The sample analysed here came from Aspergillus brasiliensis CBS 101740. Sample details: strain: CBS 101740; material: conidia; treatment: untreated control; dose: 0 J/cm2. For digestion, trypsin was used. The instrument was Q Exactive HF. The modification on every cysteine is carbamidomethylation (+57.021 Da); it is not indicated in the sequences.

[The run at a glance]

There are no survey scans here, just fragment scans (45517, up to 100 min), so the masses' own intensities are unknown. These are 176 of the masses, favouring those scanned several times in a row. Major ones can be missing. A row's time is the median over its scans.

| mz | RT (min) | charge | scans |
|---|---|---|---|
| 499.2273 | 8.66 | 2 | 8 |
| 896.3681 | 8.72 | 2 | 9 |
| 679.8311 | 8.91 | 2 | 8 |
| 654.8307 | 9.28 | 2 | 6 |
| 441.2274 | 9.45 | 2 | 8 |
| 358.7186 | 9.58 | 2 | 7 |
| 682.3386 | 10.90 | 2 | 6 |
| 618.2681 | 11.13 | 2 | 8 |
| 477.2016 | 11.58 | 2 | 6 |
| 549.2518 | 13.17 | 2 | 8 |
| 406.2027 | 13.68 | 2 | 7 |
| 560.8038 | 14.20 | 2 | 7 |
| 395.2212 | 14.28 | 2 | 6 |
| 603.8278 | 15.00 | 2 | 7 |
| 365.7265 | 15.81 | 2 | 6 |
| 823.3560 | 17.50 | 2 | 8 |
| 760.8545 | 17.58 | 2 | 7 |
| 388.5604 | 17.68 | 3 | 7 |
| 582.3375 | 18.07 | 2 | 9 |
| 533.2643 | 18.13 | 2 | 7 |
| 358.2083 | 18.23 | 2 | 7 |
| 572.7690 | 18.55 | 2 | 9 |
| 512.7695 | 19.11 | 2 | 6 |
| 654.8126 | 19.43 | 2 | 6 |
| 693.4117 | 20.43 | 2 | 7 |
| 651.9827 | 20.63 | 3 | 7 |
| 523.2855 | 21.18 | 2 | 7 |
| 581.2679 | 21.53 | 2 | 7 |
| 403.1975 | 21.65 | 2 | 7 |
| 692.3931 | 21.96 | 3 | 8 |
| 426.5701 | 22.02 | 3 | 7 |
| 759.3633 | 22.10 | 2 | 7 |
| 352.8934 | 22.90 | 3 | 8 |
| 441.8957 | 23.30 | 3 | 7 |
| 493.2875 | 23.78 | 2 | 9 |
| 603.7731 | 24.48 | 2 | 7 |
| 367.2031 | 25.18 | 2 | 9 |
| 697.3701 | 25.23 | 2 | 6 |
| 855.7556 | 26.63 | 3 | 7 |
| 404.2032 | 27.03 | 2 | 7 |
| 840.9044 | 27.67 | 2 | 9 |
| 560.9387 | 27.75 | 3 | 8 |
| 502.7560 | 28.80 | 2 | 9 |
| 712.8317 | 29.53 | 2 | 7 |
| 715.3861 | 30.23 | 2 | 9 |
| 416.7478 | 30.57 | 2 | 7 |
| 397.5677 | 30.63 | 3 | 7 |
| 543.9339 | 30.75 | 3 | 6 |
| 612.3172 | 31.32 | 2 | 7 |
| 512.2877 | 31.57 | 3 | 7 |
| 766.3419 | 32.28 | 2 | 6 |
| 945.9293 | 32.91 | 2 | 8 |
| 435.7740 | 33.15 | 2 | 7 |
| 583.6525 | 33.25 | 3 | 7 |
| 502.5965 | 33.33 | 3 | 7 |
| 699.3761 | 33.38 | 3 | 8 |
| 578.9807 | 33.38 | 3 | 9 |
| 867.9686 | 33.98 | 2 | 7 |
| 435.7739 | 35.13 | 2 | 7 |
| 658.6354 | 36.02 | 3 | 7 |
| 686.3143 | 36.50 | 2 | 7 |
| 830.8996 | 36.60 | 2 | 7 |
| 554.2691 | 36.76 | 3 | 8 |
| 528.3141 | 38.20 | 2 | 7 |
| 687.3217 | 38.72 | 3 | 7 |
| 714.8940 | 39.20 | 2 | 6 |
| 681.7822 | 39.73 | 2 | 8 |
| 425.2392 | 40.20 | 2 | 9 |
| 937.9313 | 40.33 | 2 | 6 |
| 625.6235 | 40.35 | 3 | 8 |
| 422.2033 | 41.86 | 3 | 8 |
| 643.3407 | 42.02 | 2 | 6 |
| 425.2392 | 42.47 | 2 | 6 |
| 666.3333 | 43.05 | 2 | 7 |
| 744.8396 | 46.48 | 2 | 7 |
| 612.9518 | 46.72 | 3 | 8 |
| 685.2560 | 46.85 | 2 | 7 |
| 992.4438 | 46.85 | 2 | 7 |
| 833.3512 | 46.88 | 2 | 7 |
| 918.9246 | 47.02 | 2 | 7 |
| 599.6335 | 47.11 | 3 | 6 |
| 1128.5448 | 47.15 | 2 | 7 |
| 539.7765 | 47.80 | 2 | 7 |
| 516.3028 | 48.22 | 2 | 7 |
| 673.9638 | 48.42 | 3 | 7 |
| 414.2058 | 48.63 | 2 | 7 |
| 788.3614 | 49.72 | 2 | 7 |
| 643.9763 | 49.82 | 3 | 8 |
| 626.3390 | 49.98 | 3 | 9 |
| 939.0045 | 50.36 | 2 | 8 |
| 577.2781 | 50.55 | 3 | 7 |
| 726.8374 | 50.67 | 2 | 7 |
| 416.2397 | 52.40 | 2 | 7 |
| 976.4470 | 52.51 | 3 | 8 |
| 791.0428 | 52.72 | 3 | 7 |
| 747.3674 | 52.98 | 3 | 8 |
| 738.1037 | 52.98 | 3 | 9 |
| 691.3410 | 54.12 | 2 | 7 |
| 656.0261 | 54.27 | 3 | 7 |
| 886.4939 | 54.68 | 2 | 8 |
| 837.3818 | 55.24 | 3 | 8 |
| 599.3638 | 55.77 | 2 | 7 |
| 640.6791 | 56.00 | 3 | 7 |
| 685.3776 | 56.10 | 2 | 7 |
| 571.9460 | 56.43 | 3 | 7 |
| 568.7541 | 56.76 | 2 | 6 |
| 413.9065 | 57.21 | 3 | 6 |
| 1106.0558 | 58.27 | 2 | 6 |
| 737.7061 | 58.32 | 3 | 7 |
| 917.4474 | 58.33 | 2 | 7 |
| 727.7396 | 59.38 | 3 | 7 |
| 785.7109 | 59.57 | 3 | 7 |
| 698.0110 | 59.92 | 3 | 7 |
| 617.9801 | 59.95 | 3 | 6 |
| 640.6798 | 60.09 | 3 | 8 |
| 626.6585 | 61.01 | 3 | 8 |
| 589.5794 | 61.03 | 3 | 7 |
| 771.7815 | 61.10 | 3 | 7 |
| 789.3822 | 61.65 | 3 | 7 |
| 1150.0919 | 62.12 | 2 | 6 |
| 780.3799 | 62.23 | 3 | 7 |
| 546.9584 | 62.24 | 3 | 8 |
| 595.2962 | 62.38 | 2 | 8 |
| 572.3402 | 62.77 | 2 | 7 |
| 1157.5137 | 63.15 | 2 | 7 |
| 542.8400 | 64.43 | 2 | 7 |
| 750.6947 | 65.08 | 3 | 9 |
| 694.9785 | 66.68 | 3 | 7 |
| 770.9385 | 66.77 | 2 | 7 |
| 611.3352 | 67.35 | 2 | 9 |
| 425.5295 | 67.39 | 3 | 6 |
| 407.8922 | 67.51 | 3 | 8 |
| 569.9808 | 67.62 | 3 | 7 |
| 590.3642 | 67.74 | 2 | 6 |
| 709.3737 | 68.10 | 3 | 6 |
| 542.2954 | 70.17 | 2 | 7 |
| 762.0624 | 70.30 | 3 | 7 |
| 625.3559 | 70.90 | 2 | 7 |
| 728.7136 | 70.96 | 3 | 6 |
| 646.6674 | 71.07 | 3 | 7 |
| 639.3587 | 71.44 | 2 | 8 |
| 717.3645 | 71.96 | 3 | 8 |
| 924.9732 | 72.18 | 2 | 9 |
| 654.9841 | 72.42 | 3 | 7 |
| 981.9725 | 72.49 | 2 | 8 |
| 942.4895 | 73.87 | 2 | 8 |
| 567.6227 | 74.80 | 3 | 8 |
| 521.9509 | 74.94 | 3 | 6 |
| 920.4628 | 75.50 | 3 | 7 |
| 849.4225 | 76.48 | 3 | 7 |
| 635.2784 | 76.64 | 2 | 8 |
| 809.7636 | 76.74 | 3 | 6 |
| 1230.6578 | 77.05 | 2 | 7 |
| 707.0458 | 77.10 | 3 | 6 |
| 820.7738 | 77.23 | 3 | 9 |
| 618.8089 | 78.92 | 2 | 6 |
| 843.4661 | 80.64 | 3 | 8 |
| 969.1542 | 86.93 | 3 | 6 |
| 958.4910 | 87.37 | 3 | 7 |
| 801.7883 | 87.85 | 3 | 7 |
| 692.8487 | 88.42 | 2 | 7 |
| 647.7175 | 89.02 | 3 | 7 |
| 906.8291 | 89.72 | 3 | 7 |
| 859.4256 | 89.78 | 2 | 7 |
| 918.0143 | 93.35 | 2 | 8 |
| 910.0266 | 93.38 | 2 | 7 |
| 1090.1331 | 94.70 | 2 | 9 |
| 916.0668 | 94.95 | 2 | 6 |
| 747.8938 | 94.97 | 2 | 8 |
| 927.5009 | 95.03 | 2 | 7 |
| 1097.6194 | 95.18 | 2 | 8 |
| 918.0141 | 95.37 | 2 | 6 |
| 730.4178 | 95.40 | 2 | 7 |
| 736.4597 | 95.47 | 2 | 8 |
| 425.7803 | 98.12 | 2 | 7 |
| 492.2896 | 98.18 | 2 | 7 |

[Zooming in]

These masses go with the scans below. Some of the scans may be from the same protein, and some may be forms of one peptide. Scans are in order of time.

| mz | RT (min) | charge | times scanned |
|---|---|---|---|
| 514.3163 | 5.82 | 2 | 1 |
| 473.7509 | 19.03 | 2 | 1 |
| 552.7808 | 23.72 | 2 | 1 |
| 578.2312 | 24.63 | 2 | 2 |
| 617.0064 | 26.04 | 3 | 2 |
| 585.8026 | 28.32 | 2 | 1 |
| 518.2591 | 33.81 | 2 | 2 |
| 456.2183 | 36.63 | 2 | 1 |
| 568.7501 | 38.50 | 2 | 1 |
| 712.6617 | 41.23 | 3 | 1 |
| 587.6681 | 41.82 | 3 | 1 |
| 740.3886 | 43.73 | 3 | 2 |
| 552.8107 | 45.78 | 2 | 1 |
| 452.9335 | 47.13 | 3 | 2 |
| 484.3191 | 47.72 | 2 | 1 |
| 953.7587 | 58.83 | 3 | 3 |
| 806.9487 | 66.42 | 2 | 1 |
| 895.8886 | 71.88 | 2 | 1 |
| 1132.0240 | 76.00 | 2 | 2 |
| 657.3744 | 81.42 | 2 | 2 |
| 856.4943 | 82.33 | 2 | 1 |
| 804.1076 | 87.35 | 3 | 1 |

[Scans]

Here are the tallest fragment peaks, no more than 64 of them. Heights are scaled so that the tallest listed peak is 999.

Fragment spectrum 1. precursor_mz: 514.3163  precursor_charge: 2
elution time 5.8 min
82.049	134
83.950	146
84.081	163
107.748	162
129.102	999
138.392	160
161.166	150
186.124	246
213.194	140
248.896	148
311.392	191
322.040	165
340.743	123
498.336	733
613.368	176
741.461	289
Ranking:
1) TGKKDPILR (prob. 90%)
Fragment ions: 84.081 immonium K-NH3 | 498.336 y4 | 613.368 y5 | 741.461 y6

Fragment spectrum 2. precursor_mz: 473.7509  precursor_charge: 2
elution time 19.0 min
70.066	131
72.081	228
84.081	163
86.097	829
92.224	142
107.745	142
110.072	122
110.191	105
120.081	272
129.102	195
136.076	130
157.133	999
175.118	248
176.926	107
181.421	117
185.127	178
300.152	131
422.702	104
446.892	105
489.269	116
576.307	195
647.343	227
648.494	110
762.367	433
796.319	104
Ranking:
1) AIDASGGLSR (prob. 99%)
Fragment ions: 86.097 immonium L/I | 157.133 a2 | 175.118 y1 | 185.127 b2 | 300.152 b3 | 489.269 y5 | 576.307 y6 | 647.343 y7 | 762.367 y8

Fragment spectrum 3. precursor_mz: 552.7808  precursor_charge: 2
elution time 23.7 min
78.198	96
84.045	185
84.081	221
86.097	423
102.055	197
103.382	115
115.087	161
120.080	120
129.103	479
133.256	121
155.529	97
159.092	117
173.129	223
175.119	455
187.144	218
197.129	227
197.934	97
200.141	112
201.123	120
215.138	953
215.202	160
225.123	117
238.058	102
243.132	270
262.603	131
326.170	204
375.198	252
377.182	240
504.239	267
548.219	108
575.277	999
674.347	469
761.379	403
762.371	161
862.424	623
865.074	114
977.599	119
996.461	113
Ranking:
1) ELTSVAEAER (prob. 99%)
Fragment ions: 84.045 immonium E-H2O | 86.097 immonium L/I | 102.055 a1 | 175.119 y1 | 215.138 a2 | 225.123 b2-H2O | 243.132 b2 | 326.170 b3-H2O | 375.198 y3 | 504.239 y4 | 575.277 y5 | 674.347 y6 | 761.379 y7 | 862.424 y8

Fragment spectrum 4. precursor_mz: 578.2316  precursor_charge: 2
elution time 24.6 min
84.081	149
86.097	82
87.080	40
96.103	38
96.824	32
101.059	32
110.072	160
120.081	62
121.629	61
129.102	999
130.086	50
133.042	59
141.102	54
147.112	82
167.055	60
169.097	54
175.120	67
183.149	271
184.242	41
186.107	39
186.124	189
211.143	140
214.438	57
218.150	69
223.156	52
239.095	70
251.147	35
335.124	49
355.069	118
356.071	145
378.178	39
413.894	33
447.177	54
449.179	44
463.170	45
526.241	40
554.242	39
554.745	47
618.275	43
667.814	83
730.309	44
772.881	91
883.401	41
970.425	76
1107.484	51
Ranking: not identified

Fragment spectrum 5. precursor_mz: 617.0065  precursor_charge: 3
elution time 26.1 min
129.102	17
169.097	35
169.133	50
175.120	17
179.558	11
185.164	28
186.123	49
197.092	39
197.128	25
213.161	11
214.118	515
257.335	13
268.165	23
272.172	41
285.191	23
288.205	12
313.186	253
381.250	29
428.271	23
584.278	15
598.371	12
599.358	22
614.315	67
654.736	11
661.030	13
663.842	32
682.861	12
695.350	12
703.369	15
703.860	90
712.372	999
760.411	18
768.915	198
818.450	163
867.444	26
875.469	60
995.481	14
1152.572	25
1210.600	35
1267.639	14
Ranking:
1) VNVIPVSQQQAQERPR (prob. 99%)
Fragment ions: 169.133 PV-CO internal | 175.120 y1 | 185.164 VI-CO internal | 186.123 a2 | 197.092 b2-NH3 | 197.128 PV internal | 213.161 VI internal | 214.118 b2 | 272.172 y2 | 285.191 a3 | 313.186 b3 | 428.271 y3 | 614.315 y10++ | 663.842 y11++ | 703.369 y12-H2O++ | 703.860 y12-NH3++ | 712.372 y12++ | 768.915 y13++ | 818.450 y14++ | 867.444 y7-NH3 | 875.469 y15++ | 1210.600 y10-NH3

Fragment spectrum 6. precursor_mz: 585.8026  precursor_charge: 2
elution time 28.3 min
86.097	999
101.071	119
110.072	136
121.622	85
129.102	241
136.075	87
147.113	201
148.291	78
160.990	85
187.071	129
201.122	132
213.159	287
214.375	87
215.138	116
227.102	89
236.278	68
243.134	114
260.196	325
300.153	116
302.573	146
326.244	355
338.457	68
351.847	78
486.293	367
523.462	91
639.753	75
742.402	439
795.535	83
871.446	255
Ranking:
1) ADIEGAQPELK (prob. 99%)
Fragment ions: 86.097 immonium L/I | 101.071 immonium Q | 129.102 y1-H2O | 147.113 y1 | 187.071 b2 | 215.138 IE-CO internal | 227.102 PE internal | 243.134 IE internal | 260.196 y2 | 300.153 b3 | 486.293 y4 | 742.402 y7 | 871.446 y8

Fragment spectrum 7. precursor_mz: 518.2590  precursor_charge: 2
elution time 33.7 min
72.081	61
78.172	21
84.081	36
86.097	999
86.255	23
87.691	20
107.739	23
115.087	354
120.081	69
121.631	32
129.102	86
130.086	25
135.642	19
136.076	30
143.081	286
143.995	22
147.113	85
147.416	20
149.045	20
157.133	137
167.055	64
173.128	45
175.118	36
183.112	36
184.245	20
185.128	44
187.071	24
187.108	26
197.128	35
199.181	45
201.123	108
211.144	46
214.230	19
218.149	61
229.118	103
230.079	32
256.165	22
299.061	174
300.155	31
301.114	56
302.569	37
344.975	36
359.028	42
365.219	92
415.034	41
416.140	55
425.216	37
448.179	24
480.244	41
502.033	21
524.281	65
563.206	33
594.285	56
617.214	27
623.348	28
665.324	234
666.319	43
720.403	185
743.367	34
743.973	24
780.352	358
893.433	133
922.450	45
Ranking:
1) AAIDFDEVR (prob. 95%)
Fragment ions: 72.081 immonium V | 86.097 immonium L/I | 115.087 a2 | 120.081 immonium F | 143.081 b2 | 157.133 AI-CO internal | 175.118 y1 | 185.128 AI internal | 229.118 ID internal | 256.165 b3 | 300.155 AID internal | 665.324 y5 | 780.352 y6 | 893.433 y7
Apparently also in the isolation window: ISDPVVSYR (2+, m/z 518.28): 201.123 b2 | 425.216 y3 | 524.281 y4 | 623.348 y5 | 720.403 y6

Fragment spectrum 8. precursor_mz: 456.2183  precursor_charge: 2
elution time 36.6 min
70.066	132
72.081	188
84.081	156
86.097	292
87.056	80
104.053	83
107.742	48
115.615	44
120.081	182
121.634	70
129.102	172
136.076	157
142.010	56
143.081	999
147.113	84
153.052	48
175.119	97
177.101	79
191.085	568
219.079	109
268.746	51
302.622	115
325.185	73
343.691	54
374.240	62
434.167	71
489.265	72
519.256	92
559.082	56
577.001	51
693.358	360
Ranking:
1) SMGFDNLK (prob. 95%)
Fragment ions: 84.081 immonium K-NH3 | 86.097 immonium L/I | 87.056 immonium N | 104.053 immonium M | 120.081 immonium F | 129.102 y1-H2O | 147.113 y1 | 191.085 a2 | 219.079 b2 | 374.240 y3 | 434.167 GFDN internal | 489.265 y4 | 693.358 y6

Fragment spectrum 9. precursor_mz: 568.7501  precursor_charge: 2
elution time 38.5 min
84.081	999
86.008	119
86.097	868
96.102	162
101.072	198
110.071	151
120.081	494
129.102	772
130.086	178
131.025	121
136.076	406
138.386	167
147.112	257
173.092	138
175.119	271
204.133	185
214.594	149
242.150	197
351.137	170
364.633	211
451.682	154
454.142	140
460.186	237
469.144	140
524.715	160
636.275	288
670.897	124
Ranking: unassigned

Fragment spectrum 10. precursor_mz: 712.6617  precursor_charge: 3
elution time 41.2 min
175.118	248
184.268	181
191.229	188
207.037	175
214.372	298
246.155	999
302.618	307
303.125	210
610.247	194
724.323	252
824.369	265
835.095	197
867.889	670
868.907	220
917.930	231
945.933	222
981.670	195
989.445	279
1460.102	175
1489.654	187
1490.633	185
Ranking:
1) SASGVSSIVEEDDDDRLDAR (prob. 90%)
Fragment ions: 175.118 y1 | 246.155 y2 | 303.125 b4 | 724.323 y12++ | 824.369 y14++ | 867.889 y15++ | 945.933 y17++ | 989.445 y18++

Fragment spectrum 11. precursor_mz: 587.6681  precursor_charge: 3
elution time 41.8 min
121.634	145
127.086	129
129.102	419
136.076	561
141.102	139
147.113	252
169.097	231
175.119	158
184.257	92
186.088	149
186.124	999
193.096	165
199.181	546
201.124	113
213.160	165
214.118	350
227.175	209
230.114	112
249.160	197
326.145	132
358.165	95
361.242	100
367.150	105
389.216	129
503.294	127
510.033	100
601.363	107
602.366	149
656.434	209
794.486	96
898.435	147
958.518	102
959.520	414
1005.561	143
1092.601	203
Ranking:
1) LLNASAVSPDHPVVITK (prob. 90%)
Fragment ions: 129.102 y1-H2O | 147.113 y1 | 199.181 a2 | 227.175 b2 | 230.114 ASA internal | 361.242 y3 | 503.294 y9++ | 656.434 y6 | 1005.561 y9 | 1092.601 y10

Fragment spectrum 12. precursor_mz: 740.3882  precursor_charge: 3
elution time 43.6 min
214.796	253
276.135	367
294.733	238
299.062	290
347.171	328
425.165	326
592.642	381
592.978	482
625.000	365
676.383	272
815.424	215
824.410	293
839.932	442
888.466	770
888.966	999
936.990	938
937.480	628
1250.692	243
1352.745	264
Ranking:
1) QFAPPPDDTPELQNARPVVK (prob. 90%)
Fragment ions: 276.135 b2 | 347.171 b3 | 425.165 PPDD internal | 625.000 y17+++ | 676.383 y12++ | 839.932 y15++ | 888.466 y16++ | 888.966 y16++ isotope | 936.990 y17++

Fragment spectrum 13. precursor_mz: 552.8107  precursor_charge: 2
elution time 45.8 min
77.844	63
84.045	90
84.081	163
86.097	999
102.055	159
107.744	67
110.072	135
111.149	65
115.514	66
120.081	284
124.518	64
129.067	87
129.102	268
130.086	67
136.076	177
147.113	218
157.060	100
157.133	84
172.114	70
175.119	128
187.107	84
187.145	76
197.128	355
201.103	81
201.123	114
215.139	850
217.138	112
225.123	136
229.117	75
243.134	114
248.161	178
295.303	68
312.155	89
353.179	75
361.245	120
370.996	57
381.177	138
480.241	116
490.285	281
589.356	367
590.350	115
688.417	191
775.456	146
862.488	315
Ranking:
1) ELSSVVELTK (prob. 99%)
Fragment ions: 84.045 immonium E-H2O | 84.081 immonium K-NH3 | 86.097 immonium L/I | 102.055 a1 | 129.102 y1-H2O | 130.086 y1-NH3 | 147.113 y1 | 187.107 SV internal | 201.123 LS internal | 215.139 a2 | 225.123 b2-H2O | 229.117 VE internal | 243.134 b2 | 248.161 y2 | 312.155 b3-H2O | 361.245 y3 | 490.285 y4 | 589.356 y5 | 688.417 y6 | 775.456 y7 | 862.488 y8

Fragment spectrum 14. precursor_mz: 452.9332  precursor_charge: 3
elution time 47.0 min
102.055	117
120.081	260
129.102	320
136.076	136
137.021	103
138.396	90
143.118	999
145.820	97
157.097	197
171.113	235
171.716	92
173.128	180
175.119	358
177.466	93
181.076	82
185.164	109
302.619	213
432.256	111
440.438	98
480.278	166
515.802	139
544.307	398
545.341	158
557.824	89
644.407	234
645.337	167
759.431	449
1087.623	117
Ranking:
1) GIVGASLDVIKER (prob. 99%)
Fragment ions: 102.055 immonium E | 129.102 VG-CO internal | 143.118 a2 | 157.097 VG internal | 171.113 b2 | 175.119 y1 | 432.256 y3 | 480.278 y8++ | 515.802 y9++ | 544.307 y10++ | 545.341 y4 | 644.407 y5 | 759.431 y6 | 1087.623 y10

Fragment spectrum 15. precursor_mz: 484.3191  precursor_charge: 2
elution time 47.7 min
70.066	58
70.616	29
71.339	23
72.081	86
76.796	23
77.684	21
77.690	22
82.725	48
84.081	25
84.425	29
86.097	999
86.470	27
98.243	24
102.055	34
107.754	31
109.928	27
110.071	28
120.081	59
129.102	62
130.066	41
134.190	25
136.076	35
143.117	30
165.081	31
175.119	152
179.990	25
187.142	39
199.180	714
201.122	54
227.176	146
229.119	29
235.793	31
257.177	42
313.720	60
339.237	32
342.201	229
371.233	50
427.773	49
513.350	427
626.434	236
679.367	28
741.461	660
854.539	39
Ranking: unknown

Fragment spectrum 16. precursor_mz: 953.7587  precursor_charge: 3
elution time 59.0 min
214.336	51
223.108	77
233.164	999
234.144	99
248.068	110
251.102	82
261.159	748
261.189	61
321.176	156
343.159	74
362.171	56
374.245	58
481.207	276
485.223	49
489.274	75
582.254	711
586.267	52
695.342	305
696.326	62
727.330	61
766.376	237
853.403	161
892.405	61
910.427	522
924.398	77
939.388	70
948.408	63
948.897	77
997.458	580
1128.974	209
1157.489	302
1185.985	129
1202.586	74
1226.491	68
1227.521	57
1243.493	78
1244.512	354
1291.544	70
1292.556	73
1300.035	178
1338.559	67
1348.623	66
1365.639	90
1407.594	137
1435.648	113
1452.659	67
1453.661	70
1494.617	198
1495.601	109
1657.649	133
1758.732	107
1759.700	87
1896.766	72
Ranking: unidentified

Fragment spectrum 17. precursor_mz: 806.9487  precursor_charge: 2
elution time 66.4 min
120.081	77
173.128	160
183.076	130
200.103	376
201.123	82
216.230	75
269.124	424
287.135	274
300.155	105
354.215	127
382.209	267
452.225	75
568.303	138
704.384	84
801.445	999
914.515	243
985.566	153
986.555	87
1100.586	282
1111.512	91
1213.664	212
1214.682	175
Ranking:
1) AQSIIDALPGNSLVSK (prob. 99%)
Fragment ions: 173.128 SI-CO internal | 183.076 b2-NH3 | 200.103 b2 | 201.123 SI internal | 269.124 b3-H2O | 287.135 b3 | 300.155 IDA internal | 382.209 b4-H2O | 568.303 PGNSLV internal | 704.384 y7 | 801.445 y8 | 914.515 y9 | 985.566 y10 | 1100.586 y11 | 1213.664 y12

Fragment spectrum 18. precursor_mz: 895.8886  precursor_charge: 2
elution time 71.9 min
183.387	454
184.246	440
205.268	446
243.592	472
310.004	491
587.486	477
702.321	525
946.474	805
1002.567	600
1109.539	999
Ranking:
1) EM(ox)EEFYSDWNGLVR (prob. 60%)
Fragment ions: 946.474 y8 | 1109.539 y9

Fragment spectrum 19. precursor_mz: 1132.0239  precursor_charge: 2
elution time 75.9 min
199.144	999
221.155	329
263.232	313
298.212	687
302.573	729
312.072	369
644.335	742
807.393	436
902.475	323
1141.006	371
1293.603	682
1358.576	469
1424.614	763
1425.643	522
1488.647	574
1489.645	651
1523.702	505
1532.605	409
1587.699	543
Ranking:
1) DLYGNIVMSGGTTM(ox)YPGISDR (prob. 30%)
2) DLYGNIVM(ox)SGGTTMYPGISDR (prob. 25%)
Fragment ions for the first candidate: 644.335 y6 | 807.393 y7 | 1293.603 y13-CH4SO | 1488.647 y14 | 1489.645 y14 isotope | 1587.699 y15

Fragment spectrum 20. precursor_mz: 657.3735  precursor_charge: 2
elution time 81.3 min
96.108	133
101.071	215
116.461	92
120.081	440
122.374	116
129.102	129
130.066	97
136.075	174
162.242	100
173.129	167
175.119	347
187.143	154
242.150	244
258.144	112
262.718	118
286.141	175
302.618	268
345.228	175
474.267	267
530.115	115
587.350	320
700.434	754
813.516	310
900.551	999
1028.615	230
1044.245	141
Ranking:
1) GDLQSILLEAVR (prob. 99%)
Fragment ions: 101.071 immonium Q | 175.119 y1 | 242.150 LQ internal | 258.144 a3 | 286.141 b3 | 345.228 y3 | 474.267 y4 | 587.350 y5 | 700.434 y6 | 813.516 y7 | 900.551 y8 | 1028.615 y9

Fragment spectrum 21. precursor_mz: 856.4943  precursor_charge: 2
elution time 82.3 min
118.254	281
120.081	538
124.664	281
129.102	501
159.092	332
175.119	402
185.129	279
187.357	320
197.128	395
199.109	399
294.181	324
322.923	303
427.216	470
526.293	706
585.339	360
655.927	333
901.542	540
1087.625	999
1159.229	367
Ranking: no reliable match

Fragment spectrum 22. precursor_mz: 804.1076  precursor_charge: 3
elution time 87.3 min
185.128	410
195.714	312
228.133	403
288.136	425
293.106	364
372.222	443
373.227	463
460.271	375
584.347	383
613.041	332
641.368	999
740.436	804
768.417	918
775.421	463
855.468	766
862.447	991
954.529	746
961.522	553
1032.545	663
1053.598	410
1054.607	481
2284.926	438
Ranking:
1) ALNEINIPIAESIAVSTVDEALK (prob. 90%)
Fragment ions: 185.128 b2 | 460.271 y4 | 768.417 b7 | 775.421 y7 | 862.447 y8 | 961.522 y9 | 1032.545 y10

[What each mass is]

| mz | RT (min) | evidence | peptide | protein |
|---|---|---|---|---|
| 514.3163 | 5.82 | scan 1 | TGKKDPILR | Vacuolar protein sorting-associated protein 17 (A0A1L9UAB8) |
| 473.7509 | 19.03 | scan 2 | AIDASGGLSR | Vacuolar protein sorting-associated protein 17 (A0A1L9UAB8) |
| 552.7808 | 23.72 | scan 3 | ELTSVAEAER | Carbamoyl phosphate synthase arginine-specific large chain, mitochondrial (A0A1L9UJQ2) |
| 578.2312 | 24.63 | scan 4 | unlabelled | - |
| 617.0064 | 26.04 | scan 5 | VNVIPVSQQQAQERPR | 40S ribosomal protein S17 (A0A1L9UJK7) |
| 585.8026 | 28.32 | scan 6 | ADIEGAQPELK | Carbamoyl phosphate synthase arginine-specific large chain, mitochondrial (A0A1L9UJQ2) |
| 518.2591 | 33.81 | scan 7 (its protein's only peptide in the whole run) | AAIDFDEVR | Uncharacterized protein (A0A1L9U9Q3) (rests on one peptide) |
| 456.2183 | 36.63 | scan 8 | SMGFDNLK | 40S ribosomal protein S17 (A0A1L9UJK7) |
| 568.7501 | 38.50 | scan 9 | unlabelled | - |
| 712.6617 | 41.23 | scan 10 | SASGVSSIVEEDDDDRLDAR | Vacuolar protein sorting-associated protein 17 (A0A1L9UAB8) |
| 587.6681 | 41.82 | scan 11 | LLNASAVSPDHPVVITK | Carbamoyl phosphate synthase arginine-specific large chain, mitochondrial (A0A1L9UJQ2) |
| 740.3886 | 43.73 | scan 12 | QFAPPPDDTPELQNARPVVK | Vacuolar protein sorting-associated protein 17 (A0A1L9UAB8) |
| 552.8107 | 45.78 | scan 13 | ELSSVVELTK | ATP synthase subunit 4 (A0A1L9UJ08) |
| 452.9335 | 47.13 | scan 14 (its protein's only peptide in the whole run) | GIVGASLDVIKER | Large ribosomal subunit protein eL24-related N-terminal domain-containing protein (A0A1L9UEA9) (rests on one peptide) |
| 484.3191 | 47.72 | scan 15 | unlabelled | - |
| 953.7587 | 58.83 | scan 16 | unlabelled | - |
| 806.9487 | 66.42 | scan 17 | AQSIIDALPGNSLVSK | ATP synthase subunit 4 (A0A1L9UJ08) |
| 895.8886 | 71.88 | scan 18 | EM(ox)EEFYSDWNGLVR (uncertain) | FAD-binding domain-containing protein (A0A1L9U2S0), if the peptide is right |
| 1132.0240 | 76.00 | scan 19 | DLYGNIVMSGGTTM(ox)YPGISDR (only a guess) | Actin, gamma (A0A1L9UBY1), if the peptide is right |
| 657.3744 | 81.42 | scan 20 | GDLQSILLEAVR | FAD-binding domain-containing protein (A0A1L9U2S0) |
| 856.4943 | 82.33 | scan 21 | unlabelled | - |
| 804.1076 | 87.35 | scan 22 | ALNEINIPIAESIAVSTVDEALK | Carbamoyl phosphate synthase arginine-specific large chain, mitochondrial (A0A1L9UJQ2) |

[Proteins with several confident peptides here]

- Scans 1, 2, 10 and 12: 4 peptides of Vacuolar protein sorting-associated protein 17 (ASPBRDRAFT_46828, A0A1L9UAB8). These scans cover residues 137-145, 260-279, 484-493 and 560-579 of its 590 residues.
- Scans 3, 6, 11 and 22: 4 peptides of Carbamoyl phosphate synthase arginine-specific large chain, mitochondrial (ASPBRDRAFT_126460, A0A1L9UJQ2). These scans cover residues 226-248, 776-785, 820-836 and 915-925 of its 1172 residues.
- Scans 5 and 8: 2 peptides of 40S ribosomal protein S17 (ASPBRDRAFT_55138, A0A1L9UJK7). These scans cover residues 154-177 of its 180 residues.
- Scans 13 and 17: 2 peptides of ATP synthase subunit 4 (ASPBRDRAFT_54978, A0A1L9UJ08). These scans cover residues 49-64 and 146-155 of its 244 residues.